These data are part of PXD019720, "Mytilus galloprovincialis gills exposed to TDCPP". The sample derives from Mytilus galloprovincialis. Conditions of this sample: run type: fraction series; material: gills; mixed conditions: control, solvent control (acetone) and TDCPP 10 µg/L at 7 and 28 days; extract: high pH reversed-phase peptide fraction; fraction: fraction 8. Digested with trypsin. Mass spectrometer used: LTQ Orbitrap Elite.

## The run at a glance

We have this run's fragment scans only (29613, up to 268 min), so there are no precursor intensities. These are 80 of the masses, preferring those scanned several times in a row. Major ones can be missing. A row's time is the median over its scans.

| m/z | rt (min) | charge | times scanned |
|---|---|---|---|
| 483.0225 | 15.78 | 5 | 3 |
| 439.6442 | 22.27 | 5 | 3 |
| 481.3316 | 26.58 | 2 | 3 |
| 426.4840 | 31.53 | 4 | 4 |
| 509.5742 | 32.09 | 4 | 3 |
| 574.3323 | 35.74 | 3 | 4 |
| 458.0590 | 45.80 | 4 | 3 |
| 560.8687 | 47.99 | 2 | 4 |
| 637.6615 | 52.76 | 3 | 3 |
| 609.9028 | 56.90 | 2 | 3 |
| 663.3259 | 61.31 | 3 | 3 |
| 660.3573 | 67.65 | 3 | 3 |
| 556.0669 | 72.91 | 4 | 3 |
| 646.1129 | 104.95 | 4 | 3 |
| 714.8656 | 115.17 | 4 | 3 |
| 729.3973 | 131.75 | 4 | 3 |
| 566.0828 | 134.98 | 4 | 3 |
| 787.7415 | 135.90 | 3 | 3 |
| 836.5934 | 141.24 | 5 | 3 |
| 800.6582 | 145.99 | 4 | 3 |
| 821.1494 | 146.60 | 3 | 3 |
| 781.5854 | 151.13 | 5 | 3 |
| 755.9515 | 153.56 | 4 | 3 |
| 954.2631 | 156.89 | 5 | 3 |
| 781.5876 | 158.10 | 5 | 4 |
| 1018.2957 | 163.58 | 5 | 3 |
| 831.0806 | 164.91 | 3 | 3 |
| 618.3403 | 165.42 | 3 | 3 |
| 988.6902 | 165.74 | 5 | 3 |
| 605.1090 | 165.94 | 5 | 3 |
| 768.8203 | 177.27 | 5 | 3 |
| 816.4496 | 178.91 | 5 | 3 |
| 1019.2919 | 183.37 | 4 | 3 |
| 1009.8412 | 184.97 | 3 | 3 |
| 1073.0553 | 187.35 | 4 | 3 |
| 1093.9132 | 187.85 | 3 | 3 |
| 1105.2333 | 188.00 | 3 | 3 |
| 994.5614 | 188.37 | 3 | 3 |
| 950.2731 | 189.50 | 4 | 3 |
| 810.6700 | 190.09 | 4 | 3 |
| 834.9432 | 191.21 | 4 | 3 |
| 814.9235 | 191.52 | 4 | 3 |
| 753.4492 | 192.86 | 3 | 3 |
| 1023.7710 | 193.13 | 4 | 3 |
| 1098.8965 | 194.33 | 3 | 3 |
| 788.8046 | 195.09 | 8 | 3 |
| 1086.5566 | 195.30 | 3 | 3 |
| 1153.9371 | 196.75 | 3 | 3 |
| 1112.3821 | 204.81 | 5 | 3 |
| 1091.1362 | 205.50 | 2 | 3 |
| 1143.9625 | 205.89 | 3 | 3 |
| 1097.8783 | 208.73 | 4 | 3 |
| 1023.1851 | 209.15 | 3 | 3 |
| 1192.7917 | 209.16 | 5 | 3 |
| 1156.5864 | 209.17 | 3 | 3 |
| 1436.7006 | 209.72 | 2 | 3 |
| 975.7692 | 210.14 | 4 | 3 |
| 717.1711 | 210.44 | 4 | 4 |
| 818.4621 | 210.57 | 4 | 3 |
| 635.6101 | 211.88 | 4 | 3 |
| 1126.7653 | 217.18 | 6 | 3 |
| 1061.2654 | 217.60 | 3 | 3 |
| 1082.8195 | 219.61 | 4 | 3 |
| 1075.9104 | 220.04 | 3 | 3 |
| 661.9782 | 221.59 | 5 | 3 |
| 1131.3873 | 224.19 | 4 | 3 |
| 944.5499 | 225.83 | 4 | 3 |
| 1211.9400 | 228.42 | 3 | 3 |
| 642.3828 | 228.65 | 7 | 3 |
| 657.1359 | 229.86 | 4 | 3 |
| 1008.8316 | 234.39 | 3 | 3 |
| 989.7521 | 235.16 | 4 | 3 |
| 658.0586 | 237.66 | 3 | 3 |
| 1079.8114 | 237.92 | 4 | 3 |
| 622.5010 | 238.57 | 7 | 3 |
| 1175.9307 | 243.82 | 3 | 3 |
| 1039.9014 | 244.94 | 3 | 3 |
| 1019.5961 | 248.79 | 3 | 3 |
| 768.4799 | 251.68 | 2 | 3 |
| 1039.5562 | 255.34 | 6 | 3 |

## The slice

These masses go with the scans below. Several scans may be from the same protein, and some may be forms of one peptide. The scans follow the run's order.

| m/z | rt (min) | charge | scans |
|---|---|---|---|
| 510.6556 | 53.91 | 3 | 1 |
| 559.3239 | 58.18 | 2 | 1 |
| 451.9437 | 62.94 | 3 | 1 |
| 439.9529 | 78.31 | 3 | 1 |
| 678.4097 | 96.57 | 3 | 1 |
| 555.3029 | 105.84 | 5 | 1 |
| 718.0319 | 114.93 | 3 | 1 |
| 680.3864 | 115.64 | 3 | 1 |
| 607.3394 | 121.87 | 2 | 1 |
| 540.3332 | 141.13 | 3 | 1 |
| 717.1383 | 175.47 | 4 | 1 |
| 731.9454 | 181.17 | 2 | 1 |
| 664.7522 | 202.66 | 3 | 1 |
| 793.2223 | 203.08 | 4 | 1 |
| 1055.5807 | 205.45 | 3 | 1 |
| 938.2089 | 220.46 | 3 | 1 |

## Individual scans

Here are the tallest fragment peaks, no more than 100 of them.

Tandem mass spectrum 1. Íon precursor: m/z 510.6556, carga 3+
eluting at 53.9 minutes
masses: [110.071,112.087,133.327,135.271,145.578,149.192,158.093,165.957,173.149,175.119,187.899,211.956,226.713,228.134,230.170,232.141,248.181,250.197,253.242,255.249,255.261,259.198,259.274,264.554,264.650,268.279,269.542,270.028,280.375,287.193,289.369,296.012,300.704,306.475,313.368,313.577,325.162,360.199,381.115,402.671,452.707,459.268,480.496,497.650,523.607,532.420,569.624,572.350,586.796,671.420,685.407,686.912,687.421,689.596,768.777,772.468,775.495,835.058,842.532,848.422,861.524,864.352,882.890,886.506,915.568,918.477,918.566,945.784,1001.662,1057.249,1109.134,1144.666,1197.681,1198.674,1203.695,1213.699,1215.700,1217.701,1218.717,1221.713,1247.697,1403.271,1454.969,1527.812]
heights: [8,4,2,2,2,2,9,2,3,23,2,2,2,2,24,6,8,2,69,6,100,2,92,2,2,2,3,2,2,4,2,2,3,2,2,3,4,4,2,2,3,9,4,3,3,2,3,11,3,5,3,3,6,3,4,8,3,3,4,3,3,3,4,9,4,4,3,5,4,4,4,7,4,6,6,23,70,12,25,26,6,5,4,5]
Peptide matches:
* [+229.1629]-GK[+229.1629]NTVIVQGR, probability 0.90
Ions assigned:
112.087	Imm-R-NH3
158.093	y1-NH3
175.119	y1
230.170	intact tag
232.141	y2
259.198	a1
287.193	b1
360.199	y3
459.268	y4
572.350	y5
671.420	y6
772.468	y7
886.506	y8

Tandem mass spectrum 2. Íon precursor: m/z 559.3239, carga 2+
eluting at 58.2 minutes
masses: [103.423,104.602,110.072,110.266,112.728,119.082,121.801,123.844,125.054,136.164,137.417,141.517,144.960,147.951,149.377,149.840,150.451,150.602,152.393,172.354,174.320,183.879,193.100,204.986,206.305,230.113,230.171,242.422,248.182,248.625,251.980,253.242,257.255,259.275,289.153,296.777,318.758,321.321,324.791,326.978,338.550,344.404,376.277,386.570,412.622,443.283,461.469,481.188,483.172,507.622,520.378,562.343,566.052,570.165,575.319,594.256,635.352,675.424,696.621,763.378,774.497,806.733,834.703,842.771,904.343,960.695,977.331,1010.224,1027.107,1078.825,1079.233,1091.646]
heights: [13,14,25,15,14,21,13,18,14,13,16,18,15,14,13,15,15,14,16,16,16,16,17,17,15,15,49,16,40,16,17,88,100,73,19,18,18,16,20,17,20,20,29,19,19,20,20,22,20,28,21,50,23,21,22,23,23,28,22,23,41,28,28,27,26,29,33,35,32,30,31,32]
Peptide matches: none found

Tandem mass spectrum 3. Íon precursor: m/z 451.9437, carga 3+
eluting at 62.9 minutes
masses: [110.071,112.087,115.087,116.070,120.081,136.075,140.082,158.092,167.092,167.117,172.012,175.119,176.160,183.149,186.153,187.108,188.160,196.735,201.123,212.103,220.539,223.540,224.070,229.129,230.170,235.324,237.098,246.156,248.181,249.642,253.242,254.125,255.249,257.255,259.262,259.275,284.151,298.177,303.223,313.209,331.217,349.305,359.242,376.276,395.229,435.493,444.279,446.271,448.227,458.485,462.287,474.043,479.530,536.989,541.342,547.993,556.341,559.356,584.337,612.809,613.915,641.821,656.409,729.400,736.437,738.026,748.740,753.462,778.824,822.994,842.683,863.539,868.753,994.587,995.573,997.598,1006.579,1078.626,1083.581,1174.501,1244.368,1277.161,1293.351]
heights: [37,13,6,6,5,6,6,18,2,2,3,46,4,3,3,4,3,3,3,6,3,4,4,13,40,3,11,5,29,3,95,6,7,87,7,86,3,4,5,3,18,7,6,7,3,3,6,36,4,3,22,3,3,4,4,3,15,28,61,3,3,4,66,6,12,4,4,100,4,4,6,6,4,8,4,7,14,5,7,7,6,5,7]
Peptide matches:
* [+229.1629]-TNRPPLSLAR, probability 0.99
Ions assigned:
112.087	Imm-R-NH3
158.092	y1-NH3
175.119	y1
229.129	y2-NH3
230.170	intact tag
246.156	y2
298.177	int PLS
303.223	a1
331.217	b1
359.242	y3
395.229	int PPLS
446.271	y4
541.342	y5-H2O
559.356	y5
584.337	b3-NH3
656.409	y6
736.437	y7-NH3
753.462	y7
1006.579	y9-NH3

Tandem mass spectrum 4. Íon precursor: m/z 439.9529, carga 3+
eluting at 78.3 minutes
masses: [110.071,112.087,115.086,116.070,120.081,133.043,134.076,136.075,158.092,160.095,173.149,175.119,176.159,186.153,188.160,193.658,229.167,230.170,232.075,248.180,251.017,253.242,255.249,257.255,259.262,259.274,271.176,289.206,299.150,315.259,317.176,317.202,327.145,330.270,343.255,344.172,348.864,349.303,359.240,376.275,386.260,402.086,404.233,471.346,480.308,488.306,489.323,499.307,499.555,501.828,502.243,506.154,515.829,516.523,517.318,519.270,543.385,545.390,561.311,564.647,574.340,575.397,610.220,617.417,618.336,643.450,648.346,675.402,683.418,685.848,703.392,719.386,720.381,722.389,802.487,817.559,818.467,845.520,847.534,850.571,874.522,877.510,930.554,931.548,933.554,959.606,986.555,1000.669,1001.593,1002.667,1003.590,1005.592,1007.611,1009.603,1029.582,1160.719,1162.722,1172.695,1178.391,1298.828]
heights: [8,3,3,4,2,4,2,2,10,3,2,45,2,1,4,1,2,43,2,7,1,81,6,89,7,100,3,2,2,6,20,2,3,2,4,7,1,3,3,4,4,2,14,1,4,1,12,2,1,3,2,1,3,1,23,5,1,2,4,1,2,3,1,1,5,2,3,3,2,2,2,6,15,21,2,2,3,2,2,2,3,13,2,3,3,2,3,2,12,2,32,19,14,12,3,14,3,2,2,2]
Peptide matches:
* [+229.1629]-IK[+229.1629]VC[+57.0215]ALR, probability 0.90
Ions assigned:
112.087	Imm-R-NH3
133.043	Imm-C(cam)
158.092	y1-NH3
175.119	y1
230.170	intact tag
271.176	y2-NH3
315.259	a1
343.255	b1
359.240	y3
480.308	b4++
488.306	y6++
502.243	y4-NH3
515.829	b5++
519.270	y4
618.336	y5
959.606	b4

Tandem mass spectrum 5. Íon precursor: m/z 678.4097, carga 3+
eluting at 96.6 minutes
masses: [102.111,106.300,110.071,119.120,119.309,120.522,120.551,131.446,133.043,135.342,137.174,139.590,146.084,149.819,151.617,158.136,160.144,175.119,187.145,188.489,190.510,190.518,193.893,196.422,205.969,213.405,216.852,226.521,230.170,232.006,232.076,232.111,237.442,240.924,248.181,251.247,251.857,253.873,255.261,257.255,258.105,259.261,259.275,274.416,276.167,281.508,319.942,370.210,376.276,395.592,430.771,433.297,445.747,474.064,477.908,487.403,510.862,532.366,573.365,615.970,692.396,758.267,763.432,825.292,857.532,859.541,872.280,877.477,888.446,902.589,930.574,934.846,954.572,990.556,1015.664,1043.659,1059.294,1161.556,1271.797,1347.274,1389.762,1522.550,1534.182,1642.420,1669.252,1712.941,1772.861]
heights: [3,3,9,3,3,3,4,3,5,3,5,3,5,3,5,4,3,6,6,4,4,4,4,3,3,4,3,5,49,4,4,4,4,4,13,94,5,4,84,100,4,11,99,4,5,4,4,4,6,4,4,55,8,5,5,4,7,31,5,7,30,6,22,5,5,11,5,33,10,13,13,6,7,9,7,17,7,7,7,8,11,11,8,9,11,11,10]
Peptide matches:
* [+229.1629]-GK[+229.1629]NTALLNAC[+57.0215]VGK[+229.1629], probability 0.99
Ions assigned:
133.043	Imm-C(cam)
230.170	intact tag
376.276	y1
433.297	y2
532.366	y3
692.396	y4
763.432	y5
859.541	b4
877.477	y6
930.574	b5
990.556	y7
1015.664	a6
1043.659	b6
1389.762	y11

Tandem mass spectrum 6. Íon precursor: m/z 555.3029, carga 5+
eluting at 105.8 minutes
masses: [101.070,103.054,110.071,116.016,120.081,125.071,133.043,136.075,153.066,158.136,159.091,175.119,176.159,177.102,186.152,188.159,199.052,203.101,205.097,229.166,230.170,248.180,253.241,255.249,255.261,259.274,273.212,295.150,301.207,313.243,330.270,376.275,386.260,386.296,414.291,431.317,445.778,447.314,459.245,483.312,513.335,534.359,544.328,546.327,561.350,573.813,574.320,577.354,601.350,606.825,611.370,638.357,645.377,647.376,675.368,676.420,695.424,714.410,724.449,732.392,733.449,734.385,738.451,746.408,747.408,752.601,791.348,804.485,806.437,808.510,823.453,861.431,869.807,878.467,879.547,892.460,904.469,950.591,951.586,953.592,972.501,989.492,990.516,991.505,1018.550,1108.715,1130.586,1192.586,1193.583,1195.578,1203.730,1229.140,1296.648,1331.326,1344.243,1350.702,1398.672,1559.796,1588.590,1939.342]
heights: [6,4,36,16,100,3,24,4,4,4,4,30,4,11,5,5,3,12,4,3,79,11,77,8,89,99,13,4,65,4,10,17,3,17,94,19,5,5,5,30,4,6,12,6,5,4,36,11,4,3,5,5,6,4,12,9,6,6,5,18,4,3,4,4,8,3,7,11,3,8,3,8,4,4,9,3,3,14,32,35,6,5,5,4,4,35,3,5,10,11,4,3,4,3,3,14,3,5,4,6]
Peptide matches:
* [+229.1629]-ALC[+57.0215]TGEK[+229.1629]GFGFQDSK[+229.1629]FHR, probability 0.99
Ions assigned:
101.070	Imm-Q
110.071	Imm-H
120.081	Imm-F
133.043	Imm-C(cam)
175.119	y1
230.170	intact tag
273.212	a1
295.150	y2-NH3
301.207	b1
386.296	a2
414.291	b2
459.245	y3
544.328	int GEK[+229.1629]
546.327	a3
573.813	y7++
574.320	b3
601.350	int GEK[+229.1629]G
638.357	b8++
645.377	int TGEK[+229.1629]
647.376	a4
675.368	b4
732.392	b5
861.431	b6
1018.550	y6
1350.702	y9

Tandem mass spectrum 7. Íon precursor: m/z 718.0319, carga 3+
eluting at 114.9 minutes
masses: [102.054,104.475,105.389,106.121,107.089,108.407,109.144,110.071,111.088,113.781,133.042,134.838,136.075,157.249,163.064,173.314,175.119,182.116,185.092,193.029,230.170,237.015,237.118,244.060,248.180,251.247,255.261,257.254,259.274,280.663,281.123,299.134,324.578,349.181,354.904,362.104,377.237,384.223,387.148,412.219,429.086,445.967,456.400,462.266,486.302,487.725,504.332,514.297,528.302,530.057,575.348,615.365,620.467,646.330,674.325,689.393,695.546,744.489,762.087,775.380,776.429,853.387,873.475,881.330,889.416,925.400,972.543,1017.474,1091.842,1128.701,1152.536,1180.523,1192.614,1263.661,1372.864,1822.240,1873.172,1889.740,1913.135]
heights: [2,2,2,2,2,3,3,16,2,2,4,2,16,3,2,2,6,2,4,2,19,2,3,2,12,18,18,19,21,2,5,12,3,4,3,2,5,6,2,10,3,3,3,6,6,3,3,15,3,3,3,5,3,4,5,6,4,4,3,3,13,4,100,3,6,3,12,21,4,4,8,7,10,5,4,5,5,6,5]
Peptide matches:
* [+229.1629]-FHC[+57.0215]TNAGYVPSNILSSR, probability 0.99
Ions assigned:
110.071	Imm-H
133.042	Imm-C(cam)
136.075	Imm-Y
175.119	y1
185.092	int PS
230.170	intact tag
281.123	int PSN-H2O
299.134	int PSN
349.181	y3
377.237	b1
412.219	int PSNI
462.266	y4
486.302	a2
514.297	b2
575.348	y5
646.330	a3
674.325	b3
689.393	y6
775.380	b4
776.429	y7
873.475	y8
889.416	b5
972.543	y9
1017.474	b7
1152.536	a8
1180.523	b8
1192.614	y11
1263.661	y12

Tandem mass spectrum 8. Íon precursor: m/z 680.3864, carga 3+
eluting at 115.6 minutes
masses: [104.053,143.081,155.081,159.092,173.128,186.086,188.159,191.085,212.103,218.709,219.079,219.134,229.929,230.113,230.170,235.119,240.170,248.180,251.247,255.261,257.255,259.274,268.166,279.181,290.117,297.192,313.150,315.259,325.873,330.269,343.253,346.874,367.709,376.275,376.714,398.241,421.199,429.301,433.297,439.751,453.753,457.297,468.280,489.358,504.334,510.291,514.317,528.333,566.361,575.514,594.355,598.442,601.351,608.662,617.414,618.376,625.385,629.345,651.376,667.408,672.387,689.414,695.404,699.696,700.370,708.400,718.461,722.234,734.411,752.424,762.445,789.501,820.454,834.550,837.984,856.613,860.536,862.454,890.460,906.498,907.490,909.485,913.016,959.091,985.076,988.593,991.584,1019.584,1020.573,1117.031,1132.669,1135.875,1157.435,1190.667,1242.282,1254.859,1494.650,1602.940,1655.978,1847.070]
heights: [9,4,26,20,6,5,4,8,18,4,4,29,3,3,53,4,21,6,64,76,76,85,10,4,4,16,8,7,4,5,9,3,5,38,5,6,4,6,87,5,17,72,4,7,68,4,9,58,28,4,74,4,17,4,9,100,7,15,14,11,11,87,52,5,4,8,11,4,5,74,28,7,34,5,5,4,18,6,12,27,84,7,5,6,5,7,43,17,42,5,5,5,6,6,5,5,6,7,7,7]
Peptide matches:
* [+229.1629]-LNHTGPGILSMANAGK[+229.1629], probability 0.99
Ions assigned:
104.053	Imm-M
155.081	int GP
186.086	int AN
191.085	int SM-CO
212.103	int GPG
219.079	int SM
230.170	intact tag
268.166	int PGI
290.117	int SMA
313.150	int TGPG
315.259	a1
343.253	b1
367.709	b5-H2O++
376.275	y1
376.714	b5++
429.301	a2
433.297	y2
453.753	b7++
457.297	b2
468.280	int PGILS
504.334	y3
510.291	b8++
566.361	a3
594.355	b3
601.351	y4-NH3
618.376	y4
667.408	a4
672.387	y5-NH3
689.414	y5
695.404	b4
734.411	b5-H2O
752.424	b5
820.454	y6
890.460	y7-NH3
906.498	b7
907.490	y7
991.584	a8
1019.584	b8
1020.573	y8
1132.669	b9
1190.667	y10
Probable second peptide in the scan: [+229.1629]-NLAPHWTQAATQLK[+229.1629], charge 3, m/z 679.73; its peaks: y2 489.358, b3 528.333, y3 617.414, b4 625.385, y4 718.461, b5 762.445, y5 789.501, y6 860.536, y7 988.593

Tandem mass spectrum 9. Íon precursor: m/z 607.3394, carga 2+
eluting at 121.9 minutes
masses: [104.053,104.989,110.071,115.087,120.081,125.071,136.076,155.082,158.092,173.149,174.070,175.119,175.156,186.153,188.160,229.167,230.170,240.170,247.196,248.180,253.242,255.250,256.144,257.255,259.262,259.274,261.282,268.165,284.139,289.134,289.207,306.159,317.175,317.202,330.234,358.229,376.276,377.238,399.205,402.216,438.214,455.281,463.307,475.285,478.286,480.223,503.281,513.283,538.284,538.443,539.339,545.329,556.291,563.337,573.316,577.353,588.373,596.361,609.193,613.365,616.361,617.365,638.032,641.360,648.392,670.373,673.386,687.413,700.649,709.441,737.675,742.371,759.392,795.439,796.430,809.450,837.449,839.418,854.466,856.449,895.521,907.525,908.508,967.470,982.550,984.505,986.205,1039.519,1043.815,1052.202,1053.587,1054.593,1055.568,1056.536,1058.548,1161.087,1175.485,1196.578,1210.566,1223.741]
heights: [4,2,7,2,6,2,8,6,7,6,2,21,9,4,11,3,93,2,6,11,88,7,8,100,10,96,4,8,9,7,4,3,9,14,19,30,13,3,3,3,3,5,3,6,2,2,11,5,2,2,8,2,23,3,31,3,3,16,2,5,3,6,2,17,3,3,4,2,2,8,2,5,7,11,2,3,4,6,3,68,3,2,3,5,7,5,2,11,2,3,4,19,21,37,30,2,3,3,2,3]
Peptide matches:
* [+229.1629]-QPWPGLMR, probability 0.99
Ions assigned:
104.053	Imm-M
158.092	y1-NH3
175.119	y1
230.170	intact tag
268.165	int PGL
289.134	y2-NH3
306.159	y2
330.234	a1
358.229	b1
399.205	int PGLM
402.216	y3-NH3
438.214	int PWPG
455.281	b2
556.291	y5-NH3
573.316	y5
613.365	a3
641.360	b3
742.371	y6-NH3
759.392	y6
795.439	b5
839.418	y7-NH3
856.449	y7

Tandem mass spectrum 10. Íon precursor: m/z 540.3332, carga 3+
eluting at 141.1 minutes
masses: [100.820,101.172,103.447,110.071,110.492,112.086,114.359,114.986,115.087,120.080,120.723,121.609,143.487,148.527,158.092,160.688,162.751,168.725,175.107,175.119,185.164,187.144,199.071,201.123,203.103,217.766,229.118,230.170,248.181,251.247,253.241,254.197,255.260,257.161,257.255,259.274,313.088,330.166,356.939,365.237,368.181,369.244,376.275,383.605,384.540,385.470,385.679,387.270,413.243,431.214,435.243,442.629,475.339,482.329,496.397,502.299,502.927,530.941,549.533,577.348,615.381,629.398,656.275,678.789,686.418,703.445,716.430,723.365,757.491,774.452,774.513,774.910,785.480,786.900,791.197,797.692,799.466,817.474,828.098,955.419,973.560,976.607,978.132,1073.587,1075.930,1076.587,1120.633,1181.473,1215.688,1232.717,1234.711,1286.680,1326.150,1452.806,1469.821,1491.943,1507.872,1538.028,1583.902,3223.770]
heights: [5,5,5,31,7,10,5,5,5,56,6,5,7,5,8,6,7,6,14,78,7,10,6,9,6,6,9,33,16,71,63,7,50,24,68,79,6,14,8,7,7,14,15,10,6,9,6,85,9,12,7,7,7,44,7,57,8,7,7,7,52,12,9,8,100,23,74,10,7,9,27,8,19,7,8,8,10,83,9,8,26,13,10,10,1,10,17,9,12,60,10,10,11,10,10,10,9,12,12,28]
Peptide matches:
* [+229.1629]-RLFGVTTLDIVR, probability 0.99
Ions assigned:
112.086	Imm-R-NH3
120.080	Imm-F
158.092	y1-NH3
175.107	int TT-CO
175.119	y1
201.123	int VT
203.103	int TT
229.118	int LD
230.170	intact tag
257.161	y2-NH3
330.166	int TLD
387.270	y3
431.214	int TTLD
482.329	b2-NH3
502.299	y4
615.381	y5
629.398	b3-NH3
686.418	b4-NH3
703.445	b4
716.430	y6
785.480	b5-NH3
799.466	y7-H2O
817.474	y7
973.560	y9
1120.633	y10
1215.688	b9-NH3
1232.717	b9

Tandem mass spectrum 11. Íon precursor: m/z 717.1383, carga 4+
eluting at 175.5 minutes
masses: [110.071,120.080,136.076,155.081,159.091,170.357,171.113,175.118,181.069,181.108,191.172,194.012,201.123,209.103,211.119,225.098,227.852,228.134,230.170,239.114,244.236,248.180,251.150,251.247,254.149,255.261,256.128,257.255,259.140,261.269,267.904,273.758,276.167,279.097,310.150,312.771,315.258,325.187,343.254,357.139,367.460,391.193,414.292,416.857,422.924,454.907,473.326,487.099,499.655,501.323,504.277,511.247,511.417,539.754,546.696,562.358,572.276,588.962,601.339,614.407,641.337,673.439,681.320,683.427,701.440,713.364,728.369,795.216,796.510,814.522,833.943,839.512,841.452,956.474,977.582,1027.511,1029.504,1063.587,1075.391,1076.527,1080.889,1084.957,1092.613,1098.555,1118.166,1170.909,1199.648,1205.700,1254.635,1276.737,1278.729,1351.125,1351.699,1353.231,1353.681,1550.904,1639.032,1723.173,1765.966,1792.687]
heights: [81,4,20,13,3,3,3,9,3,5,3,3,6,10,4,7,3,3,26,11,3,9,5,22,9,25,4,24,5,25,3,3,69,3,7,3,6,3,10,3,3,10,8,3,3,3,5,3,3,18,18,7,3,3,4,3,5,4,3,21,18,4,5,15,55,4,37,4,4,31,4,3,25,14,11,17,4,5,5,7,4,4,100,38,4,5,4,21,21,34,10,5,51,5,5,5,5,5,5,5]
Peptide matches:
* [+229.1629]-IASLSLYDIAHTPGVAADLSHIDTR, probability 0.99
Ions assigned:
110.071	Imm-H
136.076	Imm-Y
155.081	int PG
171.113	int VA
175.118	y1
181.108	int AH-CO
201.123	int SL
209.103	int AH
211.119	int HT-CO
225.098	int SH
228.134	int GVA
230.170	intact tag
239.114	int HT
251.150	int HI
254.149	int PGV
256.128	int TPG
259.140	y2-NH3
276.167	y2
279.097	int YD
310.150	int AHT
315.258	a1
325.187	int PGVA
343.254	b1
391.193	y3
414.292	b2
473.326	a3
501.323	b3
504.277	y4
511.247	int PGVAAD
614.407	b4
641.337	y5
673.439	a5
683.427	b5-H2O
701.440	b5
728.369	y6
796.510	b6-H2O
814.522	b6
841.452	y7
956.474	y8
977.582	b7
1027.511	y9
1092.613	b8
1098.555	y10
1205.700	b9
1254.635	y12
1276.737	b10
1351.699	y13

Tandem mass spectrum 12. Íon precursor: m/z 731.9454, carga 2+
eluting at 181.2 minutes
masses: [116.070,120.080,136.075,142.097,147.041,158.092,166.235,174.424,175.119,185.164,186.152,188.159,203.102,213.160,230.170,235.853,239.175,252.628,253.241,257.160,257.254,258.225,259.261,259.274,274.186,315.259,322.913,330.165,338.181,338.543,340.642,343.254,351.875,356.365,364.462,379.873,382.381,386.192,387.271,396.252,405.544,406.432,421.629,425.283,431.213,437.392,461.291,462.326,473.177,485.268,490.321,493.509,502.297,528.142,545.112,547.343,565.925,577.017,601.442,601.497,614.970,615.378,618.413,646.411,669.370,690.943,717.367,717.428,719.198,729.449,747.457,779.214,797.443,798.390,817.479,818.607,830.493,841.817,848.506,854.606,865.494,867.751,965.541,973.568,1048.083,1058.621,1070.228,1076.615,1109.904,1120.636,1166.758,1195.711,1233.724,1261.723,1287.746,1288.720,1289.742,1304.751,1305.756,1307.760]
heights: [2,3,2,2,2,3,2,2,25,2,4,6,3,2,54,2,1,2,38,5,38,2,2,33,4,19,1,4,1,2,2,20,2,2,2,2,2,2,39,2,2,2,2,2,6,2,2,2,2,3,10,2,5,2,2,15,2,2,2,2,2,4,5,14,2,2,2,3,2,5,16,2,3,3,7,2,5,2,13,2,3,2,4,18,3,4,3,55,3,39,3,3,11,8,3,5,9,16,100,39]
Compared with scan 10, this peptide measures about 156.10 Da lighter. Shared peaks include that scan's y1, y3, y4, y5, y7, y9 and y10. Shifted by that mass: scan 10's b4 to 547.343 (b3 here), b9 to 1076.615 (b8 here).
Peptide matches:
* [+229.1629]-LFGVTTLDIVR, probability 0.99
Ions assigned:
120.080	Imm-F
158.092	y1-NH3
175.119	y1
230.170	intact tag
257.160	y2-NH3
274.186	y2
315.259	a1
330.165	int TLD
343.254	b1
387.271	y3
431.213	int TTLD
462.326	a2
485.268	y4-NH3
490.321	b2
502.297	y4
547.343	b3
615.378	y5
618.413	a4
646.411	b4
729.449	b5-H2O
747.457	b5
817.479	y7
830.493	b6-H2O
848.506	b6
973.568	y9
1076.615	b8
1120.636	y10

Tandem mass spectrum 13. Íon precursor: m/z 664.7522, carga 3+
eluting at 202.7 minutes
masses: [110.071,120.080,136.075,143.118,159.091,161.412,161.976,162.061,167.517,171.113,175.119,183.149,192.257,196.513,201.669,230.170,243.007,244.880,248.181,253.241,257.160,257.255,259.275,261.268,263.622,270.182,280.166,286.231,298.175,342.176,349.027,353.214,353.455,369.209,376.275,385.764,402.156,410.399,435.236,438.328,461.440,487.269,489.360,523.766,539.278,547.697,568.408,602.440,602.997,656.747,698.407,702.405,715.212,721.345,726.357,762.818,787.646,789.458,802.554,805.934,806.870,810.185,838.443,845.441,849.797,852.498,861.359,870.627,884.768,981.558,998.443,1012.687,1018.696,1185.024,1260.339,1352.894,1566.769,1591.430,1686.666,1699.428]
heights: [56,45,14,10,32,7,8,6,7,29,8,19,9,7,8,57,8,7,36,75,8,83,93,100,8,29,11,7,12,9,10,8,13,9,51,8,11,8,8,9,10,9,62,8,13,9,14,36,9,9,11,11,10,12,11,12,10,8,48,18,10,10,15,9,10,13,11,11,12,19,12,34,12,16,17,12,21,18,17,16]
Peptide matches:
* VAVLGAGGGIGQPLSLLLK[+229.1629], probability 0.90
Ions assigned:
143.118	a2
171.113	b2
230.170	intact tag
270.182	b3
376.275	y1
489.360	y2
602.440	y3
802.554	y5
852.498	b11
1012.687	y7

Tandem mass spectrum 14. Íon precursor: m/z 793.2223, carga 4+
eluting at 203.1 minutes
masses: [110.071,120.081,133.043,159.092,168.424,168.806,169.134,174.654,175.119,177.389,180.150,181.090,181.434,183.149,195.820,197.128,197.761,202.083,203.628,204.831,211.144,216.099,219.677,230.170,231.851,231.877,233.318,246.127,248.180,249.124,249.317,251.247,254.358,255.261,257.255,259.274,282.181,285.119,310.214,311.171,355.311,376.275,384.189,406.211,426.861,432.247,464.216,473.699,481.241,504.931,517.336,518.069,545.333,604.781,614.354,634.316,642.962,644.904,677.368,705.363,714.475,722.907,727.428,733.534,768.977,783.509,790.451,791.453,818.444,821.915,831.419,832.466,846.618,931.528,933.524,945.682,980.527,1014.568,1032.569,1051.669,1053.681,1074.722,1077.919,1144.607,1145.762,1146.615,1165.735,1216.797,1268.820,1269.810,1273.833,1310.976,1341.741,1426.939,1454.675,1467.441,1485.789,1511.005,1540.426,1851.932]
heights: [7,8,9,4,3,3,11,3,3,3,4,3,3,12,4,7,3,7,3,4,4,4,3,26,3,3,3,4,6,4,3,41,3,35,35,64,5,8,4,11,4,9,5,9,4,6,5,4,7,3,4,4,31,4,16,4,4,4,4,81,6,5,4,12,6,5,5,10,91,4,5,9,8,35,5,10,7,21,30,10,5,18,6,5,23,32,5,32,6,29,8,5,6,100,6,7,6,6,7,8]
Peptide matches:
* [+229.1629]-AMIC[+57.0215]IITNPVNSTVPIAAEVLK[+229.1629]K[+229.1629], probability 0.99
Ions assigned:
133.043	Imm-C(cam)
169.134	int PV-CO
183.149	int PI-CO
197.128	int PV
202.083	int NS
211.144	int PI
216.099	int TN
230.170	intact tag
282.181	int PIA
310.214	int VPI
311.171	int NPV
376.275	y1
432.247	b2
517.336	a3
545.333	b3
677.368	a4
705.363	b4
733.534	y2
790.451	a5
818.444	b5
846.618	y3
931.528	b6
945.682	y4
1014.568	b7-H2O
1032.569	b7
1074.722	y5
1145.762	y6
1146.615	b8
1216.797	y7
1426.939	y9

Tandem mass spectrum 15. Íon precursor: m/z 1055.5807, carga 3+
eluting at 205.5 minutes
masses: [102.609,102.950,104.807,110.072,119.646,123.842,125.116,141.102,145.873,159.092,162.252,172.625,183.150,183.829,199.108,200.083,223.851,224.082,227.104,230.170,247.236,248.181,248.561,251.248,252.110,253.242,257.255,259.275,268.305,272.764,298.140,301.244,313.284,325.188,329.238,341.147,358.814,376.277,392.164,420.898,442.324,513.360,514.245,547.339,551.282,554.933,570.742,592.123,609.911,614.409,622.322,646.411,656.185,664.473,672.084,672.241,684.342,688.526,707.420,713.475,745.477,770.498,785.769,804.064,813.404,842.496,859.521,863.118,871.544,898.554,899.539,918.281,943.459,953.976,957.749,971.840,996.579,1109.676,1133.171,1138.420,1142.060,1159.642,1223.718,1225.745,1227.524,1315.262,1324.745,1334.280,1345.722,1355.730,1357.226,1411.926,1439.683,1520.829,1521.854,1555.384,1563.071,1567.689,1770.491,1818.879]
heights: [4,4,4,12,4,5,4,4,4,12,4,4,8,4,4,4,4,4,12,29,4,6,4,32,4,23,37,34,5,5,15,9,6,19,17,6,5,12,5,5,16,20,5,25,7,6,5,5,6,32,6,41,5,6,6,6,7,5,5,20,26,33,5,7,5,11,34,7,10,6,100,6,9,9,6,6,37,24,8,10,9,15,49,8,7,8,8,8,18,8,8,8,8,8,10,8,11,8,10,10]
Peptide matches:
* [+229.1629]-VLATVGEPINPEAWLWYHNVVGNK[+229.1629], probability 0.99
Ions assigned:
110.072	Imm-H
159.092	Imm-W
199.108	int EP-CO
227.104	int EP
230.170	intact tag
252.110	int HN
298.140	int PEA
301.244	a1
325.188	int PIN
329.238	b1
341.147	int NPE
376.277	y1
442.324	b2
513.360	b3
514.245	int YHNV
547.339	y3
551.282	int PINPE
614.409	b4
622.322	int PINPEA
646.411	y4
713.475	b5
745.477	y5
770.498	b6
842.496	y6-NH3
859.521	y6
871.544	a7
899.539	b7
1109.676	b9
1159.642	y8
1223.718	b10
1345.722	y9

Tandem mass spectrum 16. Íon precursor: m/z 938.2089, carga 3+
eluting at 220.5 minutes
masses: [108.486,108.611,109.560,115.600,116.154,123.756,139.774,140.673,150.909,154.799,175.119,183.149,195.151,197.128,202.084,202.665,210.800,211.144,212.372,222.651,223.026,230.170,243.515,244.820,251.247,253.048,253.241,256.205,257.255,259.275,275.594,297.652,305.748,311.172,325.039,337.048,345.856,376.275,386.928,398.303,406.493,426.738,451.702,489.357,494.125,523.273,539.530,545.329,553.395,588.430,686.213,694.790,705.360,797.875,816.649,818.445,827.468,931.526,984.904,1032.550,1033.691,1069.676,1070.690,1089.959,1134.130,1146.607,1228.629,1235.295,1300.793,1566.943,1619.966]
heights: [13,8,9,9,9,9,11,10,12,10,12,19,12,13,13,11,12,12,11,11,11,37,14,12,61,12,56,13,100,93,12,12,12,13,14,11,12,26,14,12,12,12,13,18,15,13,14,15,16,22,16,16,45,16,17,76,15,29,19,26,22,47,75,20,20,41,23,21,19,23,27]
Relative to scan 14, the neutral mass is about 357.26 Da lighter. Recurring here: that scan's b3, b4, b5, b6, b8 and y1. Shifted by that mass: that scan's y3 to 489.357 (y2 here), y4 to 588.430 (y3 here), y9 to 1069.676 (y8 here).
Peptide matches:
* [+229.1629]-AMIC[+57.0215]IITNPVNSTVPIAAEVLK[+229.1629], probability 0.90
Ions assigned:
230.170	intact tag
311.172	int NPV
376.275	y1
489.357	y2
545.329	b3
588.430	y3
705.360	b4
818.445	b5
931.526	b6
1069.676	y8
1146.607	b8

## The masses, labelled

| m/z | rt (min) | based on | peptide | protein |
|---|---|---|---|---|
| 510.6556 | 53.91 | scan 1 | [+229.1629]-GK[+229.1629]NTVIVQGR | Large subunit ribosomal protein L18e (A0A8B6FZD9) |
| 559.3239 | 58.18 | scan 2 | unknown | - |
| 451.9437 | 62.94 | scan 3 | [+229.1629]-TNRPPLSLAR | Large subunit ribosomal protein L18e (A0A8B6FZD9) |
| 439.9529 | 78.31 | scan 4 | [+229.1629]-IK[+229.1629]VC[+57.0215]ALR | Large subunit ribosomal protein L18e (A0A8B6FZD9) |
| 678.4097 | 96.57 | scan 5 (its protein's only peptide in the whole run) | [+229.1629]-GK[+229.1629]NTALLNAC[+57.0215]VGK[+229.1629] | Vacuolar protein sorting-associated protein 13A/C (A0A8B6GM30) (rests on one peptide) |
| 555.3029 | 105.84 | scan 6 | [+229.1629]-ALC[+57.0215]TGEK[+229.1629]GFGFQDSK[+229.1629]FHR | Peptidyl-prolyl cis-trans isomerase (A0A8B6BIH5) |
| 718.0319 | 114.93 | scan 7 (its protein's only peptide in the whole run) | [+229.1629]-FHC[+57.0215]TNAGYVPSNILSSR | Glucosidase 2 subunit beta (A0A8B6BHJ8) (rests on one peptide) |
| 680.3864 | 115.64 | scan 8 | [+229.1629]-LNHTGPGILSMANAGK[+229.1629] | Peptidyl-prolyl cis-trans isomerase (A0A8B6BIH5) |
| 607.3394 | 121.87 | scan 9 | [+229.1629]-QPWPGLMR | acetate--CoA ligase (A0A8B6DFH9) |
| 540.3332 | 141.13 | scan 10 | [+229.1629]-RLFGVTTLDIVR | Malate dehydrogenase (A0A8B6C2Y2) |
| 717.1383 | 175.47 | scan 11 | [+229.1629]-IASLSLYDIAHTPGVAADLSHIDTR | Malate dehydrogenase (A0A8B6C2Y2) |
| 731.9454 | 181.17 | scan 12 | [+229.1629]-LFGVTTLDIVR | Malate dehydrogenase (A0A8B6C2Y2) |
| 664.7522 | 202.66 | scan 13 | VAVLGAGGGIGQPLSLLLK[+229.1629] | Malate dehydrogenase (A0A8B6C2Y2) |
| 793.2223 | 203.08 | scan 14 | [+229.1629]-AMIC[+57.0215]IITNPVNSTVPIAAEVLK[+229.1629]K[+229.1629] | Malate dehydrogenase (A0A8B6C2Y2) |
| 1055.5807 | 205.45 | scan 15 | [+229.1629]-VLATVGEPINPEAWLWYHNVVGNK[+229.1629] | acetate--CoA ligase (A0A8B6DFH9) |
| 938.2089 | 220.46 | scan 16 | [+229.1629]-AMIC[+57.0215]IITNPVNSTVPIAAEVLK[+229.1629] | Malate dehydrogenase (A0A8B6C2Y2) |

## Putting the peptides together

- Scans 1, 3 and 4: 3 peptides of Large subunit ribosomal protein L18e (MGAL_10B006662, A0A8B6FZD9). These scans cover residues 56-65, 98-104 and 133-142 of its 188 residues.
- Scans 6 and 8: 2 peptides of Peptidyl-prolyl cis-trans isomerase (MGAL_10B026660, A0A8B6BIH5). These scans cover residues 52-69 and 104-119 of its 178 residues.
- Scans 9 and 15: 2 peptides of acetate--CoA ligase (MGAL_10B092224A, A0A8B6DFH9). These scans cover residues 8-31 and 95-102 of its 275 residues.
- Scans 10, 11, 12, 13, 14 and 16: 6 peptides of Malate dehydrogenase (MGAL_10B042068, A0A8B6C2Y2). These scans cover residues 31-49, 54-78, 139-161 and 169-180 of its 341 residues.